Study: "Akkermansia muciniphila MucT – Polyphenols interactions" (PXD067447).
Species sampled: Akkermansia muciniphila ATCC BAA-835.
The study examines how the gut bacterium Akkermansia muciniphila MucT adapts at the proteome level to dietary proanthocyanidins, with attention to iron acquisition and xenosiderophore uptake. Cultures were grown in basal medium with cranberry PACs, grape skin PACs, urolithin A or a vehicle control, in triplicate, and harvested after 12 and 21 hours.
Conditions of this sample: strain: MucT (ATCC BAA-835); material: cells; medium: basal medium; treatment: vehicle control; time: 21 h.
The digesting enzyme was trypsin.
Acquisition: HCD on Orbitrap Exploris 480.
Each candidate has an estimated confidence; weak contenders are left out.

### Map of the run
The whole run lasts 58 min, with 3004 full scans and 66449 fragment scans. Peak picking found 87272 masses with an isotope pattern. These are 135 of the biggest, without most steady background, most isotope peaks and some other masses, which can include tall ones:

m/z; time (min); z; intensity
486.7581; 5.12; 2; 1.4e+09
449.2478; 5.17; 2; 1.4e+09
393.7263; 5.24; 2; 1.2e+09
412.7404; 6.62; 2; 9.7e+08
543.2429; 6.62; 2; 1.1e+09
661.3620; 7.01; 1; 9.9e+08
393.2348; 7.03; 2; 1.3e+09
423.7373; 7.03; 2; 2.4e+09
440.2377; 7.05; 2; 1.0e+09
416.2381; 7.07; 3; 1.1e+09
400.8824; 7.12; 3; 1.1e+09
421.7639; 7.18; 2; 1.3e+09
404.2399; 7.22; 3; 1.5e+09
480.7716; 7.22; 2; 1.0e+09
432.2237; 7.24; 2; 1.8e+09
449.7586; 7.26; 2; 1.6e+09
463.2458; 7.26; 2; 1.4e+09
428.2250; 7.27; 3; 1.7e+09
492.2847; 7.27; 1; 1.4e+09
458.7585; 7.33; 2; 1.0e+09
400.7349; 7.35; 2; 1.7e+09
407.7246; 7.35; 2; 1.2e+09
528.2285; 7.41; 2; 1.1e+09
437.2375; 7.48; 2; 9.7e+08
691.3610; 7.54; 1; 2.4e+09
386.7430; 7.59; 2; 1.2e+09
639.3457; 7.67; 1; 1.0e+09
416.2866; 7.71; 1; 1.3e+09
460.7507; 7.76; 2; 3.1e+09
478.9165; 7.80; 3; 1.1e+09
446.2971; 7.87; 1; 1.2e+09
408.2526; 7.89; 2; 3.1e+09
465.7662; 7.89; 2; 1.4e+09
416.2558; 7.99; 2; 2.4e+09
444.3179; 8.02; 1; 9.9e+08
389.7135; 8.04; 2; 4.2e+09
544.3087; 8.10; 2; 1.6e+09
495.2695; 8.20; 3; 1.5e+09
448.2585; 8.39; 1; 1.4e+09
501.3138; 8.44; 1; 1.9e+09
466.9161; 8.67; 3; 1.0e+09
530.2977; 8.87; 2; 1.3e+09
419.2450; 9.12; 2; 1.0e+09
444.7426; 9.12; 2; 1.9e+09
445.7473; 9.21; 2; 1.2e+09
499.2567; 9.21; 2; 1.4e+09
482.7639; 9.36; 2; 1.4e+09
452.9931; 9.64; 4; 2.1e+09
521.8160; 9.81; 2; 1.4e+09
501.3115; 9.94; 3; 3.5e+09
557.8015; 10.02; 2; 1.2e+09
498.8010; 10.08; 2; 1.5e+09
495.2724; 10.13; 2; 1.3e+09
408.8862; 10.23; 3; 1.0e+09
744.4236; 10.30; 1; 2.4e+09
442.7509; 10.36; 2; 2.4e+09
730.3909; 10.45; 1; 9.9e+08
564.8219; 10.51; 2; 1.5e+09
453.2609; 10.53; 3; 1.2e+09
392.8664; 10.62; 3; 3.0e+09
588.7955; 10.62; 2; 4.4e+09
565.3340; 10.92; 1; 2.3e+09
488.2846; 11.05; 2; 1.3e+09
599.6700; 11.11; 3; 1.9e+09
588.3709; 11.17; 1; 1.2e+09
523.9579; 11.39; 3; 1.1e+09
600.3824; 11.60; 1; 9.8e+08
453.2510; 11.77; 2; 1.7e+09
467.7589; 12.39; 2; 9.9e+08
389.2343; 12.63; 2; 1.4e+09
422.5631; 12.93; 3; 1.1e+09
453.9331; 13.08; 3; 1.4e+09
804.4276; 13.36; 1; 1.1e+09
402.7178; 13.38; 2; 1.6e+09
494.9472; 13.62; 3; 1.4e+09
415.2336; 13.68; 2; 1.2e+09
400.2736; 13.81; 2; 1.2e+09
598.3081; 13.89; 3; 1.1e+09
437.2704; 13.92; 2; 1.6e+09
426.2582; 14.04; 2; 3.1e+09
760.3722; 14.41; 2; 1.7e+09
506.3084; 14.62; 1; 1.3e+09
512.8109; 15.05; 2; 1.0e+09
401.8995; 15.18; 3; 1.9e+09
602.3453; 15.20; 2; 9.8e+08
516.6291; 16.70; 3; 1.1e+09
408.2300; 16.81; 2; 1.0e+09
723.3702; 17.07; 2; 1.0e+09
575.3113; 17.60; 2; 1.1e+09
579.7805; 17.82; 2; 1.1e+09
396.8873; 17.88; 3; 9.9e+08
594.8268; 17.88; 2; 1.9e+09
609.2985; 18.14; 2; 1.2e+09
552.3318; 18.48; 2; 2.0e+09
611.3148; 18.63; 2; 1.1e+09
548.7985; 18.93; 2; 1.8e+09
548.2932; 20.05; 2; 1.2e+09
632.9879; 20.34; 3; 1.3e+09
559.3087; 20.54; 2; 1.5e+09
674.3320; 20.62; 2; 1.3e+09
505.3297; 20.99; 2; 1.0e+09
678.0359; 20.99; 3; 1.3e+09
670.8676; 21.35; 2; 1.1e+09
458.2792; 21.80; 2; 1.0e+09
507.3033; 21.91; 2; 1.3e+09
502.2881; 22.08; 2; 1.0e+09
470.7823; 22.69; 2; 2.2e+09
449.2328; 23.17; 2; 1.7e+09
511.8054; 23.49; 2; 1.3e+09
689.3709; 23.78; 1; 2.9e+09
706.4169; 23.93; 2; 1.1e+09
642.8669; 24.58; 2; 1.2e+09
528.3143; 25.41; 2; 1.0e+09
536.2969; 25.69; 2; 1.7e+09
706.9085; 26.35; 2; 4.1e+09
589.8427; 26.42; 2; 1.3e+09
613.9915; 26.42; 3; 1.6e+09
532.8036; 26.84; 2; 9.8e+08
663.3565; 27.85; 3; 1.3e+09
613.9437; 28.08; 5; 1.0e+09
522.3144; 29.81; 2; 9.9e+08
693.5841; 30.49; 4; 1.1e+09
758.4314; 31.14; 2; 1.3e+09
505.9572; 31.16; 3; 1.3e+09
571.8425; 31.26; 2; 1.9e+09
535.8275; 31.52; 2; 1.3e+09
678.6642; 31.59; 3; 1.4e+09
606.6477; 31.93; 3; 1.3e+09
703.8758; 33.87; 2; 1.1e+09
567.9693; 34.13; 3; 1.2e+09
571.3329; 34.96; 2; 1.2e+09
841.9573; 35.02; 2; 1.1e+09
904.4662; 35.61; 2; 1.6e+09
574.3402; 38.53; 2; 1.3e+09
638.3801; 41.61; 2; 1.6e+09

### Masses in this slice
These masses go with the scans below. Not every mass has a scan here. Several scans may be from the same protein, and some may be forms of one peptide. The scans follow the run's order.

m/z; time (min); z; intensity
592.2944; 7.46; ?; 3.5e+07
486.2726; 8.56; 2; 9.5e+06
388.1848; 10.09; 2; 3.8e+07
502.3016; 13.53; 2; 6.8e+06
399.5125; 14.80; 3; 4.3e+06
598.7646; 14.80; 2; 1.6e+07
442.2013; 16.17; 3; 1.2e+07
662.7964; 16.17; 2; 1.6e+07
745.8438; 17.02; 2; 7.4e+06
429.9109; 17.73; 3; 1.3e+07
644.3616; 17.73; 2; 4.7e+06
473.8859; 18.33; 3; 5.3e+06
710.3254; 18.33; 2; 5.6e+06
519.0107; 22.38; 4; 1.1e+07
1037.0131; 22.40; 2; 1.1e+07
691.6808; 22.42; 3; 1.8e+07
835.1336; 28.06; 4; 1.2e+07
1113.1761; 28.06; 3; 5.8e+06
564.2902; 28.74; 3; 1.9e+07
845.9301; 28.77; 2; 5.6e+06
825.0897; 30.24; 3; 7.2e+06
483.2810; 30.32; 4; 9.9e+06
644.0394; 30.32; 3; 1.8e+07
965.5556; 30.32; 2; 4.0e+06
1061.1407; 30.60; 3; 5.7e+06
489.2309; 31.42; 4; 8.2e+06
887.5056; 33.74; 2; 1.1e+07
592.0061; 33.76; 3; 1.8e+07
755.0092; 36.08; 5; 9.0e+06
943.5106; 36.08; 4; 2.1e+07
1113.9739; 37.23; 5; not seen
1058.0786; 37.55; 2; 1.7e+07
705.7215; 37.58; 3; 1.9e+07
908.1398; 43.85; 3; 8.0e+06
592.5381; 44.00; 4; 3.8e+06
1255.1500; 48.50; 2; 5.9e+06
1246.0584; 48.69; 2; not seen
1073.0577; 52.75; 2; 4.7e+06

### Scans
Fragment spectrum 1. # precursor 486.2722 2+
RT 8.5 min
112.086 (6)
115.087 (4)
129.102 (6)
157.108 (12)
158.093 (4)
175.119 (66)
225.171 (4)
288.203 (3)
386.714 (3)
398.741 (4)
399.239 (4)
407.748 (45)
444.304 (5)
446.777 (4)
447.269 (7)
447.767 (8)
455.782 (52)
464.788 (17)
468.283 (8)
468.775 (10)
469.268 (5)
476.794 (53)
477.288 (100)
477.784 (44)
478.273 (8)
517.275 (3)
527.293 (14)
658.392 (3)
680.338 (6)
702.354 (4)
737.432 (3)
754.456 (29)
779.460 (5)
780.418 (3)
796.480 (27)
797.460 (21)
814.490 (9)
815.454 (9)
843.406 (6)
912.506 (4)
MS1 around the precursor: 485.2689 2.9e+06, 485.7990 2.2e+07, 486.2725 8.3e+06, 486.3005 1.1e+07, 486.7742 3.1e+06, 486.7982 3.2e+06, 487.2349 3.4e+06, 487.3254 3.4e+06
Assignments: imm. R-NH3 112.086, y1-H2O 157.108, y1-NH3 158.093, y1 175.119, y6 702.354
Match: RILNANDR
Posterior probability: 0.90
Protein: Large ribosomal subunit assembly factor BipA (bipA, B2UQ24)

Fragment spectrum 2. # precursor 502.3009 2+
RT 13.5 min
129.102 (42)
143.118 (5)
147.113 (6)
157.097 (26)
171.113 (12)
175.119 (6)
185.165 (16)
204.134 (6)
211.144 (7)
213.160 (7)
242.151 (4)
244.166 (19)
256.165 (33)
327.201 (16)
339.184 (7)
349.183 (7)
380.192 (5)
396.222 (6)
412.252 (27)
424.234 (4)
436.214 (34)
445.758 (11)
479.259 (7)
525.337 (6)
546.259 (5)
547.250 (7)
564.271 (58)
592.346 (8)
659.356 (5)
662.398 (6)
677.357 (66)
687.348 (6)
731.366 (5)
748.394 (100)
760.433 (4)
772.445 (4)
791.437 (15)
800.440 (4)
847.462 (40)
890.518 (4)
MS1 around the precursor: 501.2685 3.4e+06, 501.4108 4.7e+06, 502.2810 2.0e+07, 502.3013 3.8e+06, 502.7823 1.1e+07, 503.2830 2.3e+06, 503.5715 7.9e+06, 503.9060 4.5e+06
Assignments: y1-H2O 129.102, y1 147.113, a2 185.165, b2 213.160, y2 244.166, int EHI 380.192, y7^2+ 396.222, y4 412.252, y8^2+ 445.758, b4 479.259, y5 525.337, b5 592.346, y6 662.398, b7 760.433, y7 791.437, y8 890.518
Match: IVEHIPAPK
Posterior probability: 0.99
Protein: Large ribosomal subunit assembly factor BipA (bipA, B2UQ24)
Likely interfering peptide: GVVALQSSSR [z=2] - b2 157.097, y1 175.119, b3 256.165, b4 327.201, y3 349.183, y4 436.214, y5 564.271, y6 677.357, y7 748.394, y8 847.462

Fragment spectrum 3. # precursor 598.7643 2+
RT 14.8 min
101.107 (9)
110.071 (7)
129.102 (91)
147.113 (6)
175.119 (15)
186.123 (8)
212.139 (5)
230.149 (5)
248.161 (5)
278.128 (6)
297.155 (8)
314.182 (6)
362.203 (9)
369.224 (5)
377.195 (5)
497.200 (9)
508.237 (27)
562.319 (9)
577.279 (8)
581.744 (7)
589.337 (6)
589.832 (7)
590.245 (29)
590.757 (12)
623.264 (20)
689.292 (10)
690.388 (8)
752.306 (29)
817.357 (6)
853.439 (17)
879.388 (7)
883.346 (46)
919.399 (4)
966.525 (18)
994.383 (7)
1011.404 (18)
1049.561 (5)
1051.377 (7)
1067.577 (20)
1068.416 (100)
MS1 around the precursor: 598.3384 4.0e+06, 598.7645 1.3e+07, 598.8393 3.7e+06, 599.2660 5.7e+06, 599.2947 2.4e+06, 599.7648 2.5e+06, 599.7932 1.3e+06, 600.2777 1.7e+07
Assignments: a1 101.107, y1 175.119, b2 186.123, y2 278.128, b3-NH3 297.155, b3 314.182, y3 377.195, y8-H2O^2+ 497.200, y4 508.237, precursor-NH3^2+ 590.245, y5 623.264, b6 689.292, y6 752.306, y7 883.346, b8 919.399, y8-NH3 994.383, y8 1011.404, y9 1068.416
Match: KGQMEDMVCR
Posterior probability: 0.99
Protein: Large ribosomal subunit assembly factor BipA (bipA, B2UQ24)
Likely interfering peptide: KTLYQSINTK [z=2] - y1 147.113, b2 230.149, y2 248.161, y3 362.203, y5 562.319, y7 853.439, y8 966.525, b9 1049.561, y9 1067.577

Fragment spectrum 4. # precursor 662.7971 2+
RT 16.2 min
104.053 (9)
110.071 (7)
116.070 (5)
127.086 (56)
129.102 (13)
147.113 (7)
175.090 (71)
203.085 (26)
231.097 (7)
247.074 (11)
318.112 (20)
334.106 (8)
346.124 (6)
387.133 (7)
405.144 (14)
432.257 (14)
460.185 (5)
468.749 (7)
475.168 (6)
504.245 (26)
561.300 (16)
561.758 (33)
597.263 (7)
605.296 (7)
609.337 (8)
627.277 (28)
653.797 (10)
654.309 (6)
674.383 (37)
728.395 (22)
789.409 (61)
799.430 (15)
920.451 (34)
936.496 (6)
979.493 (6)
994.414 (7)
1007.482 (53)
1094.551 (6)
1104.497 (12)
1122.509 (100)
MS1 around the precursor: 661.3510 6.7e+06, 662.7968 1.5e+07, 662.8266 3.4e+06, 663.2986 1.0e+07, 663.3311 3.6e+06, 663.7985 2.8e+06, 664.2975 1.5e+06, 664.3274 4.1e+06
Assignments: imm. M 104.053, y1-H2O 129.102, y1 147.113, a2 175.090, b2 203.085, int MD 247.074, b3 318.112, int MDS 334.106, b4-H2O 387.133, b4 405.144, y3 432.257, y8^2+ 504.245, y4 561.300, y9^2+ 561.758, y10^2+ 627.277, precursor-H2O^2+ 653.797, y5 674.383, y6 789.409, y7 920.451, y8 1007.482, y9-H2O 1104.497, y9 1122.509
Match: AMDSMDLEREK
Posterior probability: 0.99
Protein: Large ribosomal subunit assembly factor BipA (bipA, B2UQ24)

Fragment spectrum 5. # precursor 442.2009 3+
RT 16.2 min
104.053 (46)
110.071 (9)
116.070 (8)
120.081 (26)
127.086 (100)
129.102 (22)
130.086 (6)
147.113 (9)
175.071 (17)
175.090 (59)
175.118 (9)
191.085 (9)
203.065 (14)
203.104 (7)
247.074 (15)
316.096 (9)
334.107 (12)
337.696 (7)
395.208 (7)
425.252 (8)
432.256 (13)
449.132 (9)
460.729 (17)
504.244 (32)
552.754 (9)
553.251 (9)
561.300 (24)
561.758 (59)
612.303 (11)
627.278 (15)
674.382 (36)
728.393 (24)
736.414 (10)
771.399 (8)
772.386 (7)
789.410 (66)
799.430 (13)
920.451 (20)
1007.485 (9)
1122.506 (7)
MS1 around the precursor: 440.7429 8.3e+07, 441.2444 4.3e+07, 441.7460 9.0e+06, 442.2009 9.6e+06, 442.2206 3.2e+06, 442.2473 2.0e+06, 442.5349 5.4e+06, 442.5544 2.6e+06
Same neutral mass as scan 4, in a different charge state and at about the same time. The peaks in common include that scan's y5, y6, y7, y8, y8^2+, y9, y9^2+ and y10^2+.
Assignments: imm. M 104.053, y1-H2O 129.102, y1-NH3 130.086, y1 147.113, int DS-CO 175.071, a2 175.090, int DS 203.065, int MD 247.074, int MDS-H2O 316.096, int MDS 334.107, y5^2+ 337.696, y6^2+ 395.208, y3 432.256, int DSMD 449.132, y7^2+ 460.729, y8^2+ 504.244, y9-H2O^2+ 552.754, y9-H2O^2+ isotope 553.251, y4 561.300, y9^2+ 561.758, y10^2+ 627.278, y5 674.382, y6-H2O 771.399, y6-NH3 772.386, y6 789.410, y7 920.451, y8 1007.485, y9 1122.506
Match: AMDSMDLEREK
Posterior probability: 0.99
Protein: Large ribosomal subunit assembly factor BipA (bipA, B2UQ24)

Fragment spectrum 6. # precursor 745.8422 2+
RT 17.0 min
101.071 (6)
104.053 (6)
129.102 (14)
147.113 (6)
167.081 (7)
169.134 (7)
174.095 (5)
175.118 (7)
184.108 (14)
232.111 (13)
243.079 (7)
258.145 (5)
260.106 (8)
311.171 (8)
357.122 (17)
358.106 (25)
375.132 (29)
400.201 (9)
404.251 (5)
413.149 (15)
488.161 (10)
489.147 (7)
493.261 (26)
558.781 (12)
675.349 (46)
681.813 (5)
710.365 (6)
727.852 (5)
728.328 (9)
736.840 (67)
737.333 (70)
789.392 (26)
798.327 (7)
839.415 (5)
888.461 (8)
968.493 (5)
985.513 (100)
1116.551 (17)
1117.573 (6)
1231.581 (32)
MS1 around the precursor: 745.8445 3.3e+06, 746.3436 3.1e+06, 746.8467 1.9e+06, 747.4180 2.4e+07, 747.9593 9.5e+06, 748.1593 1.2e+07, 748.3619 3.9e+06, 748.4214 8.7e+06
Assignments: a1 101.071, imm. M 104.053, y1-H2O 129.102, y1 147.113, a2 232.111, b2-NH3 243.079, y2-H2O 258.145, b2 260.106, int PVN 311.171, b3-H2O 357.122, b3-NH3 358.106, b3 375.132, int PC[+71.0371]K 400.201, y3 404.251, b4-H2O 488.161, b4-NH3 489.147, y8^2+ 493.261, y9^2+ 558.781, y5 675.349, y11^2+ 681.813, int PVNPC[+71.0371]K 710.365, precursor-H2O^2+ 736.840, precursor-NH3^2+ 737.333, y6 789.392, b7-H2O 798.327, y7 888.461, y8-NH3 968.493, y8 985.513, y9 1116.551, y10 1231.581
Match: QMDMPVNPC[+71.0371]KEK
Posterior probability: 0.75
Protein: Large ribosomal subunit assembly factor BipA (bipA, B2UQ24), if the peptide is right

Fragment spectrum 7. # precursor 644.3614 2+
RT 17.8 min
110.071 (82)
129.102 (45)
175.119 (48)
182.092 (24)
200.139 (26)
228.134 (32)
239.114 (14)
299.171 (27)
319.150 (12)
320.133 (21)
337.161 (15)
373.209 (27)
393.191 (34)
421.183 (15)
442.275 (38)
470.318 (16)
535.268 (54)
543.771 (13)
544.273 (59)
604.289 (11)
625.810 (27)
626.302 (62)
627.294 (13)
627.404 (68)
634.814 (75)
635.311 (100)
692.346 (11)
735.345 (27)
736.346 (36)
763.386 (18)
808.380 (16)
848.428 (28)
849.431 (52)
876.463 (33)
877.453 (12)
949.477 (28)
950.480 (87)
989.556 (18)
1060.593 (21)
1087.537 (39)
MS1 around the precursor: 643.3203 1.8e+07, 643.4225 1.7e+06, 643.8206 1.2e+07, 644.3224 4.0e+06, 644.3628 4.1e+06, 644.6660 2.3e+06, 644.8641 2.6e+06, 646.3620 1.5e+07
Assignments: imm. H 110.071, y1-H2O 129.102, a2 200.139, b2 228.134, b3 299.171, y6 692.346, y7 763.386, y8 876.463, y9 989.556, y10 1060.593
Match: NLAIIAHVDHGK
Posterior probability: 0.90
Protein: Large ribosomal subunit assembly factor BipA (bipA, B2UQ24)
Likely interfering peptide: QAHTLNIDMSR [z=2] - y1 175.119, b3 337.161, y3 393.191, y6 735.345, y7 848.428, y8 949.477

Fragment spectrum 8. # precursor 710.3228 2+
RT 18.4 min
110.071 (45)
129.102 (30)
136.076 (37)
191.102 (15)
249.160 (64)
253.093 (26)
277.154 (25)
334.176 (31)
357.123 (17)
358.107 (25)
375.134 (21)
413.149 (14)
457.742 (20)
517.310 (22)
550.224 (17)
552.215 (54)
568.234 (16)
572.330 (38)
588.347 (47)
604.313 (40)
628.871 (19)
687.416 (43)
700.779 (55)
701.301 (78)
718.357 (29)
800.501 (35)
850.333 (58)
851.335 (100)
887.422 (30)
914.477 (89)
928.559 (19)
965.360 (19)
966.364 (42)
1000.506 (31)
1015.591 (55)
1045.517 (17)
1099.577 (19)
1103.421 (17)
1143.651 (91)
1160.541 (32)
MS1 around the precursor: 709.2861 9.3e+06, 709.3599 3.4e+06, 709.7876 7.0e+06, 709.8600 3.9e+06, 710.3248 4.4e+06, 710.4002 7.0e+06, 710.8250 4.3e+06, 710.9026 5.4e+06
Assignments: y1-H2O 129.102, b3-H2O 357.123, b3-NH3 358.107, b3 375.134, y8^2+ 457.742, y5 604.313, y6 718.357, y8 914.477, y9 1045.517, y10 1160.541
Match: QMDMPVNPCKEK
Posterior probability: 0.90
Protein: Large ribosomal subunit assembly factor BipA (bipA, B2UQ24)

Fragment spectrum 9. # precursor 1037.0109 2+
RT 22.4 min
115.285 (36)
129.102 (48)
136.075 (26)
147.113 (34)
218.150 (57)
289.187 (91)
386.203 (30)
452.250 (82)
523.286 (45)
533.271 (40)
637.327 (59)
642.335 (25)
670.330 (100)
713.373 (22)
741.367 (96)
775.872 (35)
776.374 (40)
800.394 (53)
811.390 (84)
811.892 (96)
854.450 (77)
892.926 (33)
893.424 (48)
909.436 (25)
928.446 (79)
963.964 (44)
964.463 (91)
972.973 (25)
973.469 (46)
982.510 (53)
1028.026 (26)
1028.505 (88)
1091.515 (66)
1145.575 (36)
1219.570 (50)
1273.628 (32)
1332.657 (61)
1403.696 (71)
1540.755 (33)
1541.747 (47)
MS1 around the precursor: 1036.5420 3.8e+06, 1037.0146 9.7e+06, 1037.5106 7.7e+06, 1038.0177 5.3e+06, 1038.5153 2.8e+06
Assignments: y1-H2O 129.102, imm. Y 136.075, y1 147.113, y2 218.150, y3 289.187, b3 386.203, y4 452.250, y5 523.286, b4 533.271, y6 637.327, a5 642.335, b5 670.330, a6 713.373, b6 741.367, b12^2+ 775.872, b12^2+ isotope 776.374, y7 800.394, b13^2+ 811.390, b13^2+ isotope 811.892, b7 854.450, b14^2+ 892.926, b14^2+ isotope 893.424, y8 928.446, b16^2+ 963.964, b16^2+ isotope 964.463, y16^2+ 972.973, y16^2+ isotope 973.469, b8 982.510, precursor-NH3^2+ 1028.505, y9 1091.515, b9 1145.575, y10 1219.570, b10 1273.628, y11 1332.657, y12 1403.696, y13 1540.755, y13 isotope 1541.747
Match: KQEFHALQYQYNAYAAK
Posterior probability: 0.99
Protein: Lipoprotein (Amuc_1486, B2UL35)

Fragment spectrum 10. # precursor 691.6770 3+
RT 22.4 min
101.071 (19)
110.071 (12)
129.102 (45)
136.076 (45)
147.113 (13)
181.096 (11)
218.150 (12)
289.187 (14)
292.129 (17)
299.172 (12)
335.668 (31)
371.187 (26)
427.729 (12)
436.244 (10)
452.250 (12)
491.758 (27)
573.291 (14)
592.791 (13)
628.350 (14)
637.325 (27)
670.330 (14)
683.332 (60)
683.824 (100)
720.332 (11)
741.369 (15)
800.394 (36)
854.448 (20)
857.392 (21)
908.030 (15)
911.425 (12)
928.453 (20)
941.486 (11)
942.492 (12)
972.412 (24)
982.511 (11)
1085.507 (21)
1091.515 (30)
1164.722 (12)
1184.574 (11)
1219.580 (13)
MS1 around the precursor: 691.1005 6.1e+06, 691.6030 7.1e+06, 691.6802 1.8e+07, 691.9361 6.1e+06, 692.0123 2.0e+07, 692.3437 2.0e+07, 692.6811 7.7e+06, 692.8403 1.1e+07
Same neutral mass as scan 9, in a different charge state and at about the same time. The peaks in common include scan 9's y2, y3, y4, y6, y7, y8, y9 and y10.
Assignments: imm. Q 101.071, imm. H 110.071, y1-H2O 129.102, imm. Y 136.076, y1 147.113, y2 218.150, y3 289.187, int QY 292.129, b5^2+ 335.668, b6^2+ 371.187, b7^2+ 427.729, y4 452.250, b8^2+ 491.758, b9^2+ 573.291, y6 637.325, b5 670.330, b6 741.369, y7 800.394, b7 854.448, y8-NH3 911.425, y8 928.453, b8 982.511, y9 1091.515, y10 1219.580
Match: KQEFHALQYQYNAYAAK
Posterior probability: 0.99
Protein: Lipoprotein (Amuc_1486, B2UL35)
Likely interfering peptide: QAVLDHCEELAR [z=2] - b3 299.172, y6 720.332, y7 857.392, y9 1085.507, y10 1184.574

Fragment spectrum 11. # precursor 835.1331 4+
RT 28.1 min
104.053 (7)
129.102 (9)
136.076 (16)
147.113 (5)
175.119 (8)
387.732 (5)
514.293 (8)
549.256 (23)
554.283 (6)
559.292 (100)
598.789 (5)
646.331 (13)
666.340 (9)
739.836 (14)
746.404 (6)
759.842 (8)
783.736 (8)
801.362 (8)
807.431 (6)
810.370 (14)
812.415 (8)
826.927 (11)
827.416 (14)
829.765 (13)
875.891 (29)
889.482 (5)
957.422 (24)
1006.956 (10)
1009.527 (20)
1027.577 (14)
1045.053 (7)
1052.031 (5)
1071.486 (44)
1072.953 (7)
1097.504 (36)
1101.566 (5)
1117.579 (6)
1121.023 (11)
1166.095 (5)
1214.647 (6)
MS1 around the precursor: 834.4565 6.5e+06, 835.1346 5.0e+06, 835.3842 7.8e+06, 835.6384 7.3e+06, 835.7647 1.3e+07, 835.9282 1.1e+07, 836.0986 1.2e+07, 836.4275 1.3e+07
Assignments: imm. M 104.053, y1-H2O 129.102, imm. Y 136.076, y1 147.113, y10^2+ 549.256, y11^2+ 598.789, b12^2+ 759.842, b13-H2O^2+ 801.362, b13^2+ 810.370, b14^2+ 875.891, b15^2+ 957.422, b16^2+ 1006.956, b17^2+ 1071.486, y10 1097.504
Match: RDENDRLTEPYETMYVEVPDEHANGVMK
Posterior probability: 0.90
Protein: Large ribosomal subunit assembly factor BipA (bipA, B2UQ24)

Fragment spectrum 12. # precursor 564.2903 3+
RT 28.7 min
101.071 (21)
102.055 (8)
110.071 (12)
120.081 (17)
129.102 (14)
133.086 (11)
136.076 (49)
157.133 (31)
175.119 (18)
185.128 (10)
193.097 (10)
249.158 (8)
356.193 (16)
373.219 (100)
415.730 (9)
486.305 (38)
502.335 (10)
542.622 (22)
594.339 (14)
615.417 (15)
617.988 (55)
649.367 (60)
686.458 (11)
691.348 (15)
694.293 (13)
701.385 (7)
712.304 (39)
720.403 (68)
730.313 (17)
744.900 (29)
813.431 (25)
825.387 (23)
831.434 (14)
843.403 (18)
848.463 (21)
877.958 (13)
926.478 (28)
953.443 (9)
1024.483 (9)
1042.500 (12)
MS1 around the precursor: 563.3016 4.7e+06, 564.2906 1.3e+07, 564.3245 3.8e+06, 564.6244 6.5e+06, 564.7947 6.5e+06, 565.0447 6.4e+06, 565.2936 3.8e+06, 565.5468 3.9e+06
Assignments: imm. Q 101.071, a1 102.055, imm. H 110.071, imm. F 120.081, imm. Y 136.076, y1 175.119, y3-NH3 356.193, y3 373.219, y7-H2O^2+ 415.730, y4 486.305, y5 649.367, b7-H2O 712.304, y6 720.403, b7 730.313, b8-H2O 825.387, y7-NH3 831.434, b8 843.403, y7 848.463, b9-H2O 953.443, b10-H2O 1024.483, b10 1042.500
Match: EGTGHTFIQAYIPTR
Posterior probability: 0.99
Protein: Large ribosomal subunit assembly factor BipA (bipA, B2UQ24)

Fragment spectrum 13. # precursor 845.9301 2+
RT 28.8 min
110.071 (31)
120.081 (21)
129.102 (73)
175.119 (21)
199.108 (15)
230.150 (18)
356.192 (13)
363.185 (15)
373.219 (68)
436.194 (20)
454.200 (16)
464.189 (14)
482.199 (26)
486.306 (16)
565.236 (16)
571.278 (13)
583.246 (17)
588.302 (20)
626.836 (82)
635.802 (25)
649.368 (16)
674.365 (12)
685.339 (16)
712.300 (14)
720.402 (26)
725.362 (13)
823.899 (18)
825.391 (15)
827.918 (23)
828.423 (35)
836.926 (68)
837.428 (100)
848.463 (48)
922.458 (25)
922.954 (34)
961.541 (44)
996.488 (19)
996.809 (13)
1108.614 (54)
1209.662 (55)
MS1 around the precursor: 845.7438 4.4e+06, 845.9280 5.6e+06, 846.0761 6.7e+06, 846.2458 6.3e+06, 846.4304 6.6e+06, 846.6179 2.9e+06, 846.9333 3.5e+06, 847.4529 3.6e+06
The same neutral mass as scan 12, at another charge and at about the same time. Recurring here: scan 12's y1, y3, y4, y5, y6 and y7.
Assignments: imm. H 110.071, imm. F 120.081, y1 175.119, int PT 199.108, y3-NH3 356.192, y3 373.219, b5-H2O 464.189, b5 482.199, y4 486.306, b6-H2O 565.236, b6 583.246, y5 649.368, b7-H2O 712.300, y6 720.402, b8-H2O 825.391, precursor-H2O^2+ 836.926, precursor-H2O^2+ isotope 837.428, y7 848.463, y8 961.541, y9 1108.614, y10 1209.662
Match: EGTGHTFIQAYIPTR
Posterior probability: 0.99
Protein: Large ribosomal subunit assembly factor BipA (bipA, B2UQ24)

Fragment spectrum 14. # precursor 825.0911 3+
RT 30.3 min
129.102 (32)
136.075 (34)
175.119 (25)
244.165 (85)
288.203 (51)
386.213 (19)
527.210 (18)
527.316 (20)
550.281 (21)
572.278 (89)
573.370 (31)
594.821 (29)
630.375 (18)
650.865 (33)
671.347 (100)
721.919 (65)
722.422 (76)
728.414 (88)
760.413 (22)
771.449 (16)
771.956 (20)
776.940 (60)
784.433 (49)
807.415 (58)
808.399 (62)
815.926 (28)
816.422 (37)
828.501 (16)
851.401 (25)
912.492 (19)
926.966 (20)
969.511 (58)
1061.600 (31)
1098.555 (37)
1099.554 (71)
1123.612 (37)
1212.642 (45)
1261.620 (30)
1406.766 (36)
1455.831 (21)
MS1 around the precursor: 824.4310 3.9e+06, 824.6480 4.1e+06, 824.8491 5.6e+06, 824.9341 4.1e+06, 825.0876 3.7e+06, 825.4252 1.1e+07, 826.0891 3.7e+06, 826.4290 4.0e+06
Assignments: imm. Y 136.075, y1 175.119, y3 386.213, b10^2+ 550.281, y5 572.278, b6 630.375, y6 671.347, y7 784.433, y8 912.492, y9 969.511, y10 1098.555, b10 1099.554, b11 1212.642, y11 1261.620
Match: GRLFVGPQEDIYEGQIVGENPR
Posterior probability: 0.99
Protein: Large ribosomal subunit assembly factor BipA (bipA, B2UQ24)

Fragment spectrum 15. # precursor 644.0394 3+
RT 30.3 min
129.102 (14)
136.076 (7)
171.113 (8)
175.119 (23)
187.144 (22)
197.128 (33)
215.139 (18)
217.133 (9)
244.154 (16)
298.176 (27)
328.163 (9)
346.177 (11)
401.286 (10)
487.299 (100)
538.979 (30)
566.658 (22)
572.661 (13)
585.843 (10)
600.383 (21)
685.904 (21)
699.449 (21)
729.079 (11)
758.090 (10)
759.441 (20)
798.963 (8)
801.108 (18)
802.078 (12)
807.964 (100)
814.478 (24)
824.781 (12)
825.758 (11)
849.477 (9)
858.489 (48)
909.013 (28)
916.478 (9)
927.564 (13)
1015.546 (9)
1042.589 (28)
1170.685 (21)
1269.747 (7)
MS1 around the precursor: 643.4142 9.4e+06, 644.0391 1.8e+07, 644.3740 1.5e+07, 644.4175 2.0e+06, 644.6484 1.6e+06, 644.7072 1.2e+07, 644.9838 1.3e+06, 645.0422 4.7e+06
Assignments: y1 175.119, a2 187.144, b2-H2O 197.128, b2 215.139, y4^2+ 244.154, b3-H2O 298.176, int TPF-H2O 328.163, int TPF 346.177, y4 487.299, y14^3+ 538.979, y15^3+ 572.661, y10^2+ 585.843, y5 600.383, y12^2+ 685.904, y6 699.449, y13^2+ 759.441, y14-H2O^2+ 798.963, y14^2+ 807.964, y7 814.478, y15-H2O^2+ 849.477, y15^2+ 858.489, y16^2+ 909.013, y8 927.564, y9 1042.589, y10 1170.685, y11 1269.747
Match: ITTPFTVKDIDVLPSKR
Posterior probability: 0.99
Protein: Lipoprotein (Amuc_1486, B2UL35)

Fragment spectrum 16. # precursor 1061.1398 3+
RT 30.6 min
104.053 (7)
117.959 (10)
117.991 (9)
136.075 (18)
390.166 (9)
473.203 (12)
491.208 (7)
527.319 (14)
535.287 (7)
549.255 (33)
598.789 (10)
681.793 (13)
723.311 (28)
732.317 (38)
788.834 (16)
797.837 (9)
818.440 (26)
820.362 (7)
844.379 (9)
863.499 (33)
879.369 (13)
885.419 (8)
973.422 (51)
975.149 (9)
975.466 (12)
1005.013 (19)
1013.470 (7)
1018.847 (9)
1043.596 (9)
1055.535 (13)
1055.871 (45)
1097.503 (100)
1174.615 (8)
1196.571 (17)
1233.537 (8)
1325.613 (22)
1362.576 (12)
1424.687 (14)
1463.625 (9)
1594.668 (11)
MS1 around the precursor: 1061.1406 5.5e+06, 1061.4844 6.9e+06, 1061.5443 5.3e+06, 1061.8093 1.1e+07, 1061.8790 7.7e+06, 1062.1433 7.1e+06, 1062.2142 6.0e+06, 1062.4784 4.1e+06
Relative to scan 11, this peptide measures about 156.11 Da lighter. Shared peaks include scan 11's y10, y10^2+ and y11^2+. Moved by the same mass, divided by the ion's charge: scan 11's b12^2+ to 681.793 (b11^2+ here), b13^2+ to 732.317 (b12^2+ here), b14^2+ to 797.837 (b13^2+ here), b15^2+ to 879.369 (b14^2+ here).
Assignments: imm. M 104.053, imm. Y 136.075, int EPY 390.166, y10^2+ 549.255, y11^2+ 598.789, b11^2+ 681.793, b12-H2O^2+ 723.311, b12^2+ 732.317, b13-H2O^2+ 788.834, b13^2+ 797.837, b7 844.379, b14^2+ 879.369, y8 885.419, b8 973.422, y10 1097.503, y11 1196.571, b10 1233.537, y12 1325.613, b11 1362.576, y13 1424.687, b12 1463.625, b13 1594.668
Match: DENDRLTEPYETMYVEVPDEHANGVMK
Posterior probability: 0.90
Protein: Large ribosomal subunit assembly factor BipA (bipA, B2UQ24)

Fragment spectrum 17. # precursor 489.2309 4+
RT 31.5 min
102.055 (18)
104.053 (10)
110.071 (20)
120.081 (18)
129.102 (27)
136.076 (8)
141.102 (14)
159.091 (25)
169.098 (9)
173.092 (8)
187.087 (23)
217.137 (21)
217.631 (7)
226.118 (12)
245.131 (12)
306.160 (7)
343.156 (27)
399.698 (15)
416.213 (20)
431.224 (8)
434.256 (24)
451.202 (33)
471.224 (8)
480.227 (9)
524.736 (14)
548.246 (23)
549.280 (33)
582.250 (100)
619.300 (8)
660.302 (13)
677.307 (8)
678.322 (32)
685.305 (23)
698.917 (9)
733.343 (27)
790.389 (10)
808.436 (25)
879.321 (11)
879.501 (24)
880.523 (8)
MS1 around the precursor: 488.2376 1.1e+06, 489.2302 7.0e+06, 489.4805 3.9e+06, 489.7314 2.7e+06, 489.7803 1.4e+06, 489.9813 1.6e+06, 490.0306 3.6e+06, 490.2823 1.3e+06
Assignments: imm. E 102.055, imm. M 104.053, imm. H 110.071, imm. F 120.081, y1-H2O 129.102, y3^2+ 217.631, b5^2+ 343.156, b6^2+ 399.698, y3 434.256, b7^2+ 451.202, b8^2+ 524.736, b4 548.246, y4 549.280, b9^2+ 582.250, y5 678.322, b5 685.305
Match: RDFEHLCFDIEDMRK
Posterior probability: 0.99
Protein: Lipoprotein (Amuc_1486, B2UL35)

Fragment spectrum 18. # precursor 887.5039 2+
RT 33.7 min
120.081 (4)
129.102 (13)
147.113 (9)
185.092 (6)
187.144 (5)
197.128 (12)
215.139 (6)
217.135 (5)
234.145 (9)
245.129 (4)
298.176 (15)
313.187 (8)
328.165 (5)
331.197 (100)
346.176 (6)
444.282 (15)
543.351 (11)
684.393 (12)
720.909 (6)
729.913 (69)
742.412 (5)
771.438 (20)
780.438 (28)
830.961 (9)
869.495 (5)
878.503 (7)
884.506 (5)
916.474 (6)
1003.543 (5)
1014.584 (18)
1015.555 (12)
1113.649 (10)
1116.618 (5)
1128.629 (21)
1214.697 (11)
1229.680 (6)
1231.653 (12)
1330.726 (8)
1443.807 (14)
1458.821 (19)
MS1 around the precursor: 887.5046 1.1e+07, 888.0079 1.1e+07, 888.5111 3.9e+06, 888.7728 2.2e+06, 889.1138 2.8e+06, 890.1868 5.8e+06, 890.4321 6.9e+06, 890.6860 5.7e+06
Compared with scan 15, this peptide measures about 156.10 Da lighter. Shared peaks include that scan's b2. Moved by the same mass: that scan's y4 to 331.197 (y3 here), y5 to 444.282 (y4 here), y6 to 543.351 (y5 here), y10 to 1014.584 (y9 here), y11 to 1113.649 (y10 here).
Assignments: imm. F 120.081, y1-H2O 129.102, y1 147.113, int PS 185.092, a2 187.144, b2-H2O 197.128, b2 215.139, int PF-CO 217.135, y2 234.145, int PF 245.129, b3-H2O 298.176, y3-H2O 313.187, int TPF-H2O 328.165, y3 331.197, int TPF 346.176, y4 444.282, y5 543.351, y13-H2O^2+ 720.909, y13^2+ 729.913, b7-H2O 742.412, y14-H2O^2+ 771.438, y14^2+ 780.438, y15^2+ 830.961, precursor-H2O^2+ 878.503, b9 1003.543, y9 1014.584, y10 1113.649, y11 1214.697, b11 1231.653, b12 1330.726, b13 1443.807, y13 1458.821
Match: ITTPFTVKDIDVLPSK
Posterior probability: 0.99
Protein: Lipoprotein (Amuc_1486, B2UL35)

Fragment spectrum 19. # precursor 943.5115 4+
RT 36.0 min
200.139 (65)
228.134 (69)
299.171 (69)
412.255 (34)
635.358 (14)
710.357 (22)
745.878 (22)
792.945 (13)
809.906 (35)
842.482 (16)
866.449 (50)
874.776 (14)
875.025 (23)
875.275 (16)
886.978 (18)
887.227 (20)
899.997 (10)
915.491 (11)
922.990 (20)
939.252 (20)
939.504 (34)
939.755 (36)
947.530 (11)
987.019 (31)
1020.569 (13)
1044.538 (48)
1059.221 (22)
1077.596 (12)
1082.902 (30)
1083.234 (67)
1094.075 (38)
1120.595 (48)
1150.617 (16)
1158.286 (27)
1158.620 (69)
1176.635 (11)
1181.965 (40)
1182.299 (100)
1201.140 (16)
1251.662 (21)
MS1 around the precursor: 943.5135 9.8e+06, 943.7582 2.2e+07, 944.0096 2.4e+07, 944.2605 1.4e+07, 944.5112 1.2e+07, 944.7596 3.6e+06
Assignments: a2 200.139, b2 228.134, b3 299.171, b4 412.255, b12^2+ 635.358, y13^2+ 710.357, y14^2+ 745.878, b15^2+ 792.945, y15^2+ 809.906, b16^2+ 842.482, y16^2+ 866.449, b17^2+ 899.997, y17^2+ 922.990, precursor-NH3^4+ 939.252, precursor-NH3^4+ isotope 939.504, precursor-NH3^4+ 2nd isotope 939.755, b9 947.530, y18^2+ 987.019, b19^2+ 1020.569, y19^2+ 1044.538, y29^3+ 1059.221, y30^3+ 1082.902, y30^3+ isotope 1083.234, y20^2+ 1094.075, y31^3+ 1120.595, y21^2+ 1150.617, y32^3+ 1158.286, y32^3+ isotope 1158.620, y33^3+ 1181.965, y33^3+ isotope 1182.299, y22^2+ 1201.140, y23^2+ 1251.662
Match: NLAIIAHVDHGKTTLVDQLLQAGGAYRANQAVQER
Posterior probability: 0.99
Protein: Large ribosomal subunit assembly factor BipA (bipA, B2UQ24)

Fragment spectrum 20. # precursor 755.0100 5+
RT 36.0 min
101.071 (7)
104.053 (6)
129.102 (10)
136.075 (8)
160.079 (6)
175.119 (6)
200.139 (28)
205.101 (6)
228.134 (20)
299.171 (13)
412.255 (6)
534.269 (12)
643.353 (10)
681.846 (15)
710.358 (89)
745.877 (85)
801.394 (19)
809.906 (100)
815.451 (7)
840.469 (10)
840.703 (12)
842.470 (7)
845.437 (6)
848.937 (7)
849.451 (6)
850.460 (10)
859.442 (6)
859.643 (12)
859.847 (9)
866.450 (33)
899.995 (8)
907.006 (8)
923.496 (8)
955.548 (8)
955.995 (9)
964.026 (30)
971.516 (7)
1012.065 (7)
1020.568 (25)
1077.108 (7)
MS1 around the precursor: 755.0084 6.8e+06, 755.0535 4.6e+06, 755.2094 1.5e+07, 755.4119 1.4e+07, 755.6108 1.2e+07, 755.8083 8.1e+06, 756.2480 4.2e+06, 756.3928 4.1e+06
The same neutral mass as scan 19, in a different charge state and at about the same time. The peaks in common include that scan's b3, b4, b17^2+, b19^2+, y13^2+, y14^2+, y15^2+ and y16^2+.
Assignments: imm. Q 101.071, imm. Y 136.075, y1 175.119, a2 200.139, b2 228.134, b3 299.171, b4 412.255, y12^2+ 681.846, y13^2+ 710.358, y14^2+ 745.877, y15-NH3^2+ 801.394, y15^2+ 809.906, y16^2+ 866.450, b17^2+ 899.995, b18^2+ 964.026, b19^2+ 1020.568, b20^2+ 1077.108
Match: NLAIIAHVDHGKTTLVDQLLQAGGAYRANQAVQER
Posterior probability: 0.90
Protein: Large ribosomal subunit assembly factor BipA (bipA, B2UQ24)

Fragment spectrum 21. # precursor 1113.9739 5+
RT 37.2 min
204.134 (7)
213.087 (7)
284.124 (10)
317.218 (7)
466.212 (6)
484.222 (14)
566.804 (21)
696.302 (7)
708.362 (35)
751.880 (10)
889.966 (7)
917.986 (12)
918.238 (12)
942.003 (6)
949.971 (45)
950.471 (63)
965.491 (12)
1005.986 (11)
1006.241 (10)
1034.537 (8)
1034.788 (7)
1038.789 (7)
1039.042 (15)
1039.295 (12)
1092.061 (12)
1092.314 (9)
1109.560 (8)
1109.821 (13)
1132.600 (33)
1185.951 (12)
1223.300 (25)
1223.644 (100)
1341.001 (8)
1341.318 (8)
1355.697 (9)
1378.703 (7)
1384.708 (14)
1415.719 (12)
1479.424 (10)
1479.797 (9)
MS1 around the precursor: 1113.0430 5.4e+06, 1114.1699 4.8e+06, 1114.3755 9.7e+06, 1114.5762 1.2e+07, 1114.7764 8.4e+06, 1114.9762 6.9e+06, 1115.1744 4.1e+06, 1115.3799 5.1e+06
Assignments: none
Match: no reliable match

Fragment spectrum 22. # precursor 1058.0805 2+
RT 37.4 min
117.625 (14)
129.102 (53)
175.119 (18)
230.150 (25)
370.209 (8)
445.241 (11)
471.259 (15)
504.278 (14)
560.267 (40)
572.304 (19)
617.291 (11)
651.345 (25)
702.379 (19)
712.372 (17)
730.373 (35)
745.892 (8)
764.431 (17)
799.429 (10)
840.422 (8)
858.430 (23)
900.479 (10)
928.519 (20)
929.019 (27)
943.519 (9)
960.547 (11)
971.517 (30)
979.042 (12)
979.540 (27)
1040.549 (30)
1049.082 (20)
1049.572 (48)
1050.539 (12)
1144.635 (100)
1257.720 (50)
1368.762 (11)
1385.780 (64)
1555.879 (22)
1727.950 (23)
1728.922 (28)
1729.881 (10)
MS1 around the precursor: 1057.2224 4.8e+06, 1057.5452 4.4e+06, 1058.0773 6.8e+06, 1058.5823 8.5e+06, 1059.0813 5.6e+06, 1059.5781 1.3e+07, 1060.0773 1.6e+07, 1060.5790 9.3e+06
Assignments: y1 175.119, int TK 230.150, b4-H2O 370.209, b5 445.241, y4 504.278, b6 560.267, b7 617.291, y5 651.345, a8 702.379, b8 730.373, y6 764.431, b9-H2O 840.422, b9 858.430, y17^2+ 928.519, y17^2+ isotope 929.019, y8-NH3 943.519, y8 960.547, b10 971.517, y18^2+ 979.042, y18^2+ isotope 979.540, precursor-NH3^2+ 1049.572, y10 1144.635, y11 1257.720, y12-NH3 1368.762, y12 1385.780, y14 1555.879
Match: SATKGDGIQLSPPVIFSLER
Posterior probability: 0.99
Protein: Large ribosomal subunit assembly factor BipA (bipA, B2UQ24)

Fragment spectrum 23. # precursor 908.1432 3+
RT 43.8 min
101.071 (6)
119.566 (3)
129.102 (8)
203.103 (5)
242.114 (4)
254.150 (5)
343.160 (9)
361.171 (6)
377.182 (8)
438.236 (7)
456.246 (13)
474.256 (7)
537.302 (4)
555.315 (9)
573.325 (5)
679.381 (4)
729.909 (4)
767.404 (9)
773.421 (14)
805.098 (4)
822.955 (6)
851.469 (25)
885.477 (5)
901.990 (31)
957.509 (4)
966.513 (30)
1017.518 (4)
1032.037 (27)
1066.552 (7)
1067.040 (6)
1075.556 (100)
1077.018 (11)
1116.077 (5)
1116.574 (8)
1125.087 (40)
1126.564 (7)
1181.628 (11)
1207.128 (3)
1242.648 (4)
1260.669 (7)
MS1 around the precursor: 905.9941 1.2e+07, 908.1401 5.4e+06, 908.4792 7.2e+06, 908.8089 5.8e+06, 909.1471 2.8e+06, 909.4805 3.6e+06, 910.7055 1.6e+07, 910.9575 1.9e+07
Assignments: b2 203.103, b3-H2O 242.114, b4-H2O 343.160, b4 361.171, b5-H2O 456.246, b5 474.256, b6-H2O 555.315, b6 573.325, y12^2+ 679.381, y13^2+ 729.909, y14^2+ 773.421, y15^2+ 822.955, y16^2+ 851.469, y17^2+ 901.990, y18-H2O^2+ 957.509, y18^2+ 966.513, y19^2+ 1032.037, y20-H2O^2+ 1066.552, y20-NH3^2+ 1067.040, y20^2+ 1075.556, y21-H2O^2+ 1116.077, y21-NH3^2+ 1116.574, y21^2+ 1125.087, y22^2+ 1181.628, y24^2+ 1260.669
Match: TTGTLVSMETGVSTPFALVALEERGR
Posterior probability: 0.90
Protein: Large ribosomal subunit assembly factor BipA (bipA, B2UQ24)

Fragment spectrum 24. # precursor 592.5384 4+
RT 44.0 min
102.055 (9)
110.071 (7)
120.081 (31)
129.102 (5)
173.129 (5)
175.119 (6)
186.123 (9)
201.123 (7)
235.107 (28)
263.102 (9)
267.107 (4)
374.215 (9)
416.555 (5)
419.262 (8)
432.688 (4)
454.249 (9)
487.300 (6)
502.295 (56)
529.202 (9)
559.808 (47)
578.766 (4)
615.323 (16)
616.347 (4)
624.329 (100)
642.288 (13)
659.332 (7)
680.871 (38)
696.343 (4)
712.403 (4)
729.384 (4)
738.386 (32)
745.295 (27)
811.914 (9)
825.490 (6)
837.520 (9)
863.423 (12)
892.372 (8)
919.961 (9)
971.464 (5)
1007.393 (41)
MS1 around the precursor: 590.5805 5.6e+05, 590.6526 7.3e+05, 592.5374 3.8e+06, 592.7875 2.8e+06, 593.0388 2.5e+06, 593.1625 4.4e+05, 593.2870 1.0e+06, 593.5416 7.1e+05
Assignments: imm. E 102.055, imm. H 110.071, imm. F 120.081, y1 175.119, a2 235.107, b2 263.102, int EH 267.107, y3 374.215, y10^3+ 416.555, y11^3+ 454.249, y4 487.300, y8^2+ 502.295, b4 529.202, y9^2+ 559.808, y10-H2O^2+ 615.323, y10^2+ 624.329, b5 642.288, y16^3+ 659.332, y11^2+ 680.871, y12-H2O^2+ 729.384, y12^2+ 738.386, b6 745.295, y13^2+ 811.914, y14^2+ 863.423, b7 892.372, y15^2+ 919.961, b8 1007.393
Match: DFEHLCFDIEDMRKTLAQR
Posterior probability: 0.99
Protein: Lipoprotein (Amuc_1486, B2UL35)

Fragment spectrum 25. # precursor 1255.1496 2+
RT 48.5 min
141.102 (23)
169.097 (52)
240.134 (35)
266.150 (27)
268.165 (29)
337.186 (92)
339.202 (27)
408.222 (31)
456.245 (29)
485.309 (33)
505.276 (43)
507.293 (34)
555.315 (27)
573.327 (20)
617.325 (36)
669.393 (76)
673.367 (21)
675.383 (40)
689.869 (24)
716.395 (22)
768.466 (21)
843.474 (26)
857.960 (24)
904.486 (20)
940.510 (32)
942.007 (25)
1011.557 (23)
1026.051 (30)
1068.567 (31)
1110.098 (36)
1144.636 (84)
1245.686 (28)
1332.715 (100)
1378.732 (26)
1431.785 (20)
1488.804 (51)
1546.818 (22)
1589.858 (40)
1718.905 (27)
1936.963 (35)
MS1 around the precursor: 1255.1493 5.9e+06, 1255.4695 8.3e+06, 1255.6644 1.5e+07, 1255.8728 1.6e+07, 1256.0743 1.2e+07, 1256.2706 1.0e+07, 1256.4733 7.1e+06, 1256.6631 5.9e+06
Assignments: b5-H2O 456.245, b6-H2O 555.315, b6 573.327, y5 617.325, y6 716.395, y10 1144.636, y11 1245.686, y12 1332.715, y13 1431.785, y14 1488.804, y15 1589.858, y16 1718.905, y18 1936.963
Match: TTGTLVSMETGVSTPFALVALEER
Posterior probability: 0.90
Protein: Large ribosomal subunit assembly factor BipA (bipA, B2UQ24)

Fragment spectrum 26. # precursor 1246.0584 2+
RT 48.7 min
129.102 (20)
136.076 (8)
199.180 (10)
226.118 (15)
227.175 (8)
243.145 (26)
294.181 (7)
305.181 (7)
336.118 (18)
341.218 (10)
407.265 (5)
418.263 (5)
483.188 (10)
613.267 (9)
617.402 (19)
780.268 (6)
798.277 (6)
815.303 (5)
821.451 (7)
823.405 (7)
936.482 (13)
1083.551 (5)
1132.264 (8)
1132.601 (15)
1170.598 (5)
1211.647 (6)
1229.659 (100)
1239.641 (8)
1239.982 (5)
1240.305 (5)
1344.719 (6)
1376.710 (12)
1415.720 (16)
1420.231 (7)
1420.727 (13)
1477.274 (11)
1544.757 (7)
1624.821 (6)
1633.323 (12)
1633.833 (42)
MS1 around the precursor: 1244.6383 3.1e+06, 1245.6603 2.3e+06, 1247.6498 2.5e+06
Assignments: y1-H2O 129.102, imm. Y 136.076, int LL-CO 199.180, int LL 227.175, y2 294.181, b3 336.118, y3 407.265, b4 483.188, int PPVDCT 613.267, y5 617.402, b7-NH3 798.277, b7 815.303, y7 821.451, y8 936.482, y10 1132.601, y11-H2O 1211.647, y11 1229.659, y13 1415.720, y14 1544.757
Match: DGYFMNSMEGEPPVDCTPLLFK picked at isotope +1
Posterior probability: 0.99
Protein: Large ribosomal subunit assembly factor BipA (bipA, B2UQ24)

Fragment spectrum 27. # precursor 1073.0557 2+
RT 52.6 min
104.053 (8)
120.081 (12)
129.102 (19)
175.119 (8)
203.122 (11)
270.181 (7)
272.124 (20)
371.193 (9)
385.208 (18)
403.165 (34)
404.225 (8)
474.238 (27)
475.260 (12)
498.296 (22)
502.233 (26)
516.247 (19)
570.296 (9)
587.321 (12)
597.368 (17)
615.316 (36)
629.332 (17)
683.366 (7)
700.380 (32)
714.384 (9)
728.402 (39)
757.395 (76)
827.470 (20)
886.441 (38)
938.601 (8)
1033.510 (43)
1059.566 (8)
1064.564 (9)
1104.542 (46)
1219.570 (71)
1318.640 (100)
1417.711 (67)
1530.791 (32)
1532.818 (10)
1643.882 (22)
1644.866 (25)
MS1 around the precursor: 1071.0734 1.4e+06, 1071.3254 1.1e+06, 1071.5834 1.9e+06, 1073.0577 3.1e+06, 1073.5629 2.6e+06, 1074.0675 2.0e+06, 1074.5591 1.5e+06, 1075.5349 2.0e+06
Assignments: imm. M 104.053, imm. F 120.081, y1 175.119, a2 203.122, int GVL 270.181, int VDG 272.124, int VDGV 371.193, int DGVL 385.208, b4 403.165, y3 404.225, a5 474.238, y4 475.260, b5 502.233, a6 587.321, b6 615.316, y6 700.380, b7 728.402, y7 757.395, b8 827.470, y8 886.441, y9 1033.510, y10 1104.542, y11 1219.570, y12 1318.640, y13 1417.711, y14 1530.791, y15 1643.882
Match: MVDGVLLVVDAFEGPQAQTR
Posterior probability: 0.99
Protein: Large ribosomal subunit assembly factor BipA (bipA, B2UQ24)

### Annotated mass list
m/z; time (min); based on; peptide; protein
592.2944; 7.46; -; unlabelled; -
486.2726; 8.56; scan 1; RILNANDR; bipA
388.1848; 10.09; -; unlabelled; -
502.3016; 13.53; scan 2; IVEHIPAPK; bipA
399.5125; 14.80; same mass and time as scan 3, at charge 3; KGQMEDMVCR; bipA
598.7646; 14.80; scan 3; KGQMEDMVCR; bipA
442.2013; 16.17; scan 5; AMDSMDLEREK; bipA
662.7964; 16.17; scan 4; AMDSMDLEREK; bipA
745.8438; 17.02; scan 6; QMDMPVNPC[+71.0371]KEK (uncertain); bipA, if the peptide is right
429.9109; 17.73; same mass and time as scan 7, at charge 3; NLAIIAHVDHGK; bipA
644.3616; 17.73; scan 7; NLAIIAHVDHGK; bipA
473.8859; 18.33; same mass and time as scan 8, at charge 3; QMDMPVNPCKEK; bipA
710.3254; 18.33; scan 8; QMDMPVNPCKEK; bipA
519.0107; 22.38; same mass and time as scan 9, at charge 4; KQEFHALQYQYNAYAAK; Lipoprotein (B2UL35)
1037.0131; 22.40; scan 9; KQEFHALQYQYNAYAAK; Lipoprotein (B2UL35)
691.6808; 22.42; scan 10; KQEFHALQYQYNAYAAK; Lipoprotein (B2UL35)
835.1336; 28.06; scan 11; RDENDRLTEPYETMYVEVPDEHANGVMK; bipA
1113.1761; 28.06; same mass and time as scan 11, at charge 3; RDENDRLTEPYETMYVEVPDEHANGVMK; bipA
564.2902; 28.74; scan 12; EGTGHTFIQAYIPTR; bipA
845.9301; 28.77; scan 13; EGTGHTFIQAYIPTR; bipA
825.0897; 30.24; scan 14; GRLFVGPQEDIYEGQIVGENPR; bipA
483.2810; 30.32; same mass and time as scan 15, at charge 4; ITTPFTVKDIDVLPSKR; Lipoprotein (B2UL35)
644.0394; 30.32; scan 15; ITTPFTVKDIDVLPSKR; Lipoprotein (B2UL35)
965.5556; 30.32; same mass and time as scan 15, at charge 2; ITTPFTVKDIDVLPSKR; Lipoprotein (B2UL35)
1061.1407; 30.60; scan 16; DENDRLTEPYETMYVEVPDEHANGVMK; bipA
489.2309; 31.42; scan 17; RDFEHLCFDIEDMRK; Lipoprotein (B2UL35)
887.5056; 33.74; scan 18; ITTPFTVKDIDVLPSK; Lipoprotein (B2UL35)
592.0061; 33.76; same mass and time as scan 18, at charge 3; ITTPFTVKDIDVLPSK; Lipoprotein (B2UL35)
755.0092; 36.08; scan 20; NLAIIAHVDHGKTTLVDQLLQAGGAYRANQAVQER; bipA
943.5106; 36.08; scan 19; NLAIIAHVDHGKTTLVDQLLQAGGAYRANQAVQER; bipA
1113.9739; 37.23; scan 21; unlabelled; -
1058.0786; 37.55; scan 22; SATKGDGIQLSPPVIFSLER; bipA
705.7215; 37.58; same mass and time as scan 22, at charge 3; SATKGDGIQLSPPVIFSLER; bipA
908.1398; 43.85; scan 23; TTGTLVSMETGVSTPFALVALEERGR; bipA
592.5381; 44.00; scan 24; DFEHLCFDIEDMRKTLAQR; Lipoprotein (B2UL35)
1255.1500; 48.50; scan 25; TTGTLVSMETGVSTPFALVALEER; bipA
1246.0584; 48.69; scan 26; DGYFMNSMEGEPPVDCTPLLFK picked at isotope +1; bipA
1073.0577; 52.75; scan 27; MVDGVLLVVDAFEGPQAQTR; bipA

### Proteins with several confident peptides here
- Scans 1, 2, 3, 4, 5, 7, 8, 11, 12, 13, 14, 16, 19, 20, 22, 23, 25, 26 and 27: 16 peptides of Large ribosomal subunit assembly factor BipA (bipA, B2UQ24). These scans cover residues 9-54, 93-112, 171-201, 395-422, 428-452, 489-546, 553-572 and 595-602 of its 611 residues. Scan 6 may belong here too.
- Scans 9, 10, 15, 17, 18 and 24: 5 peptides of Lipoprotein (Amuc_1486, B2UL35). These scans cover residues 89-142 of its 153 residues.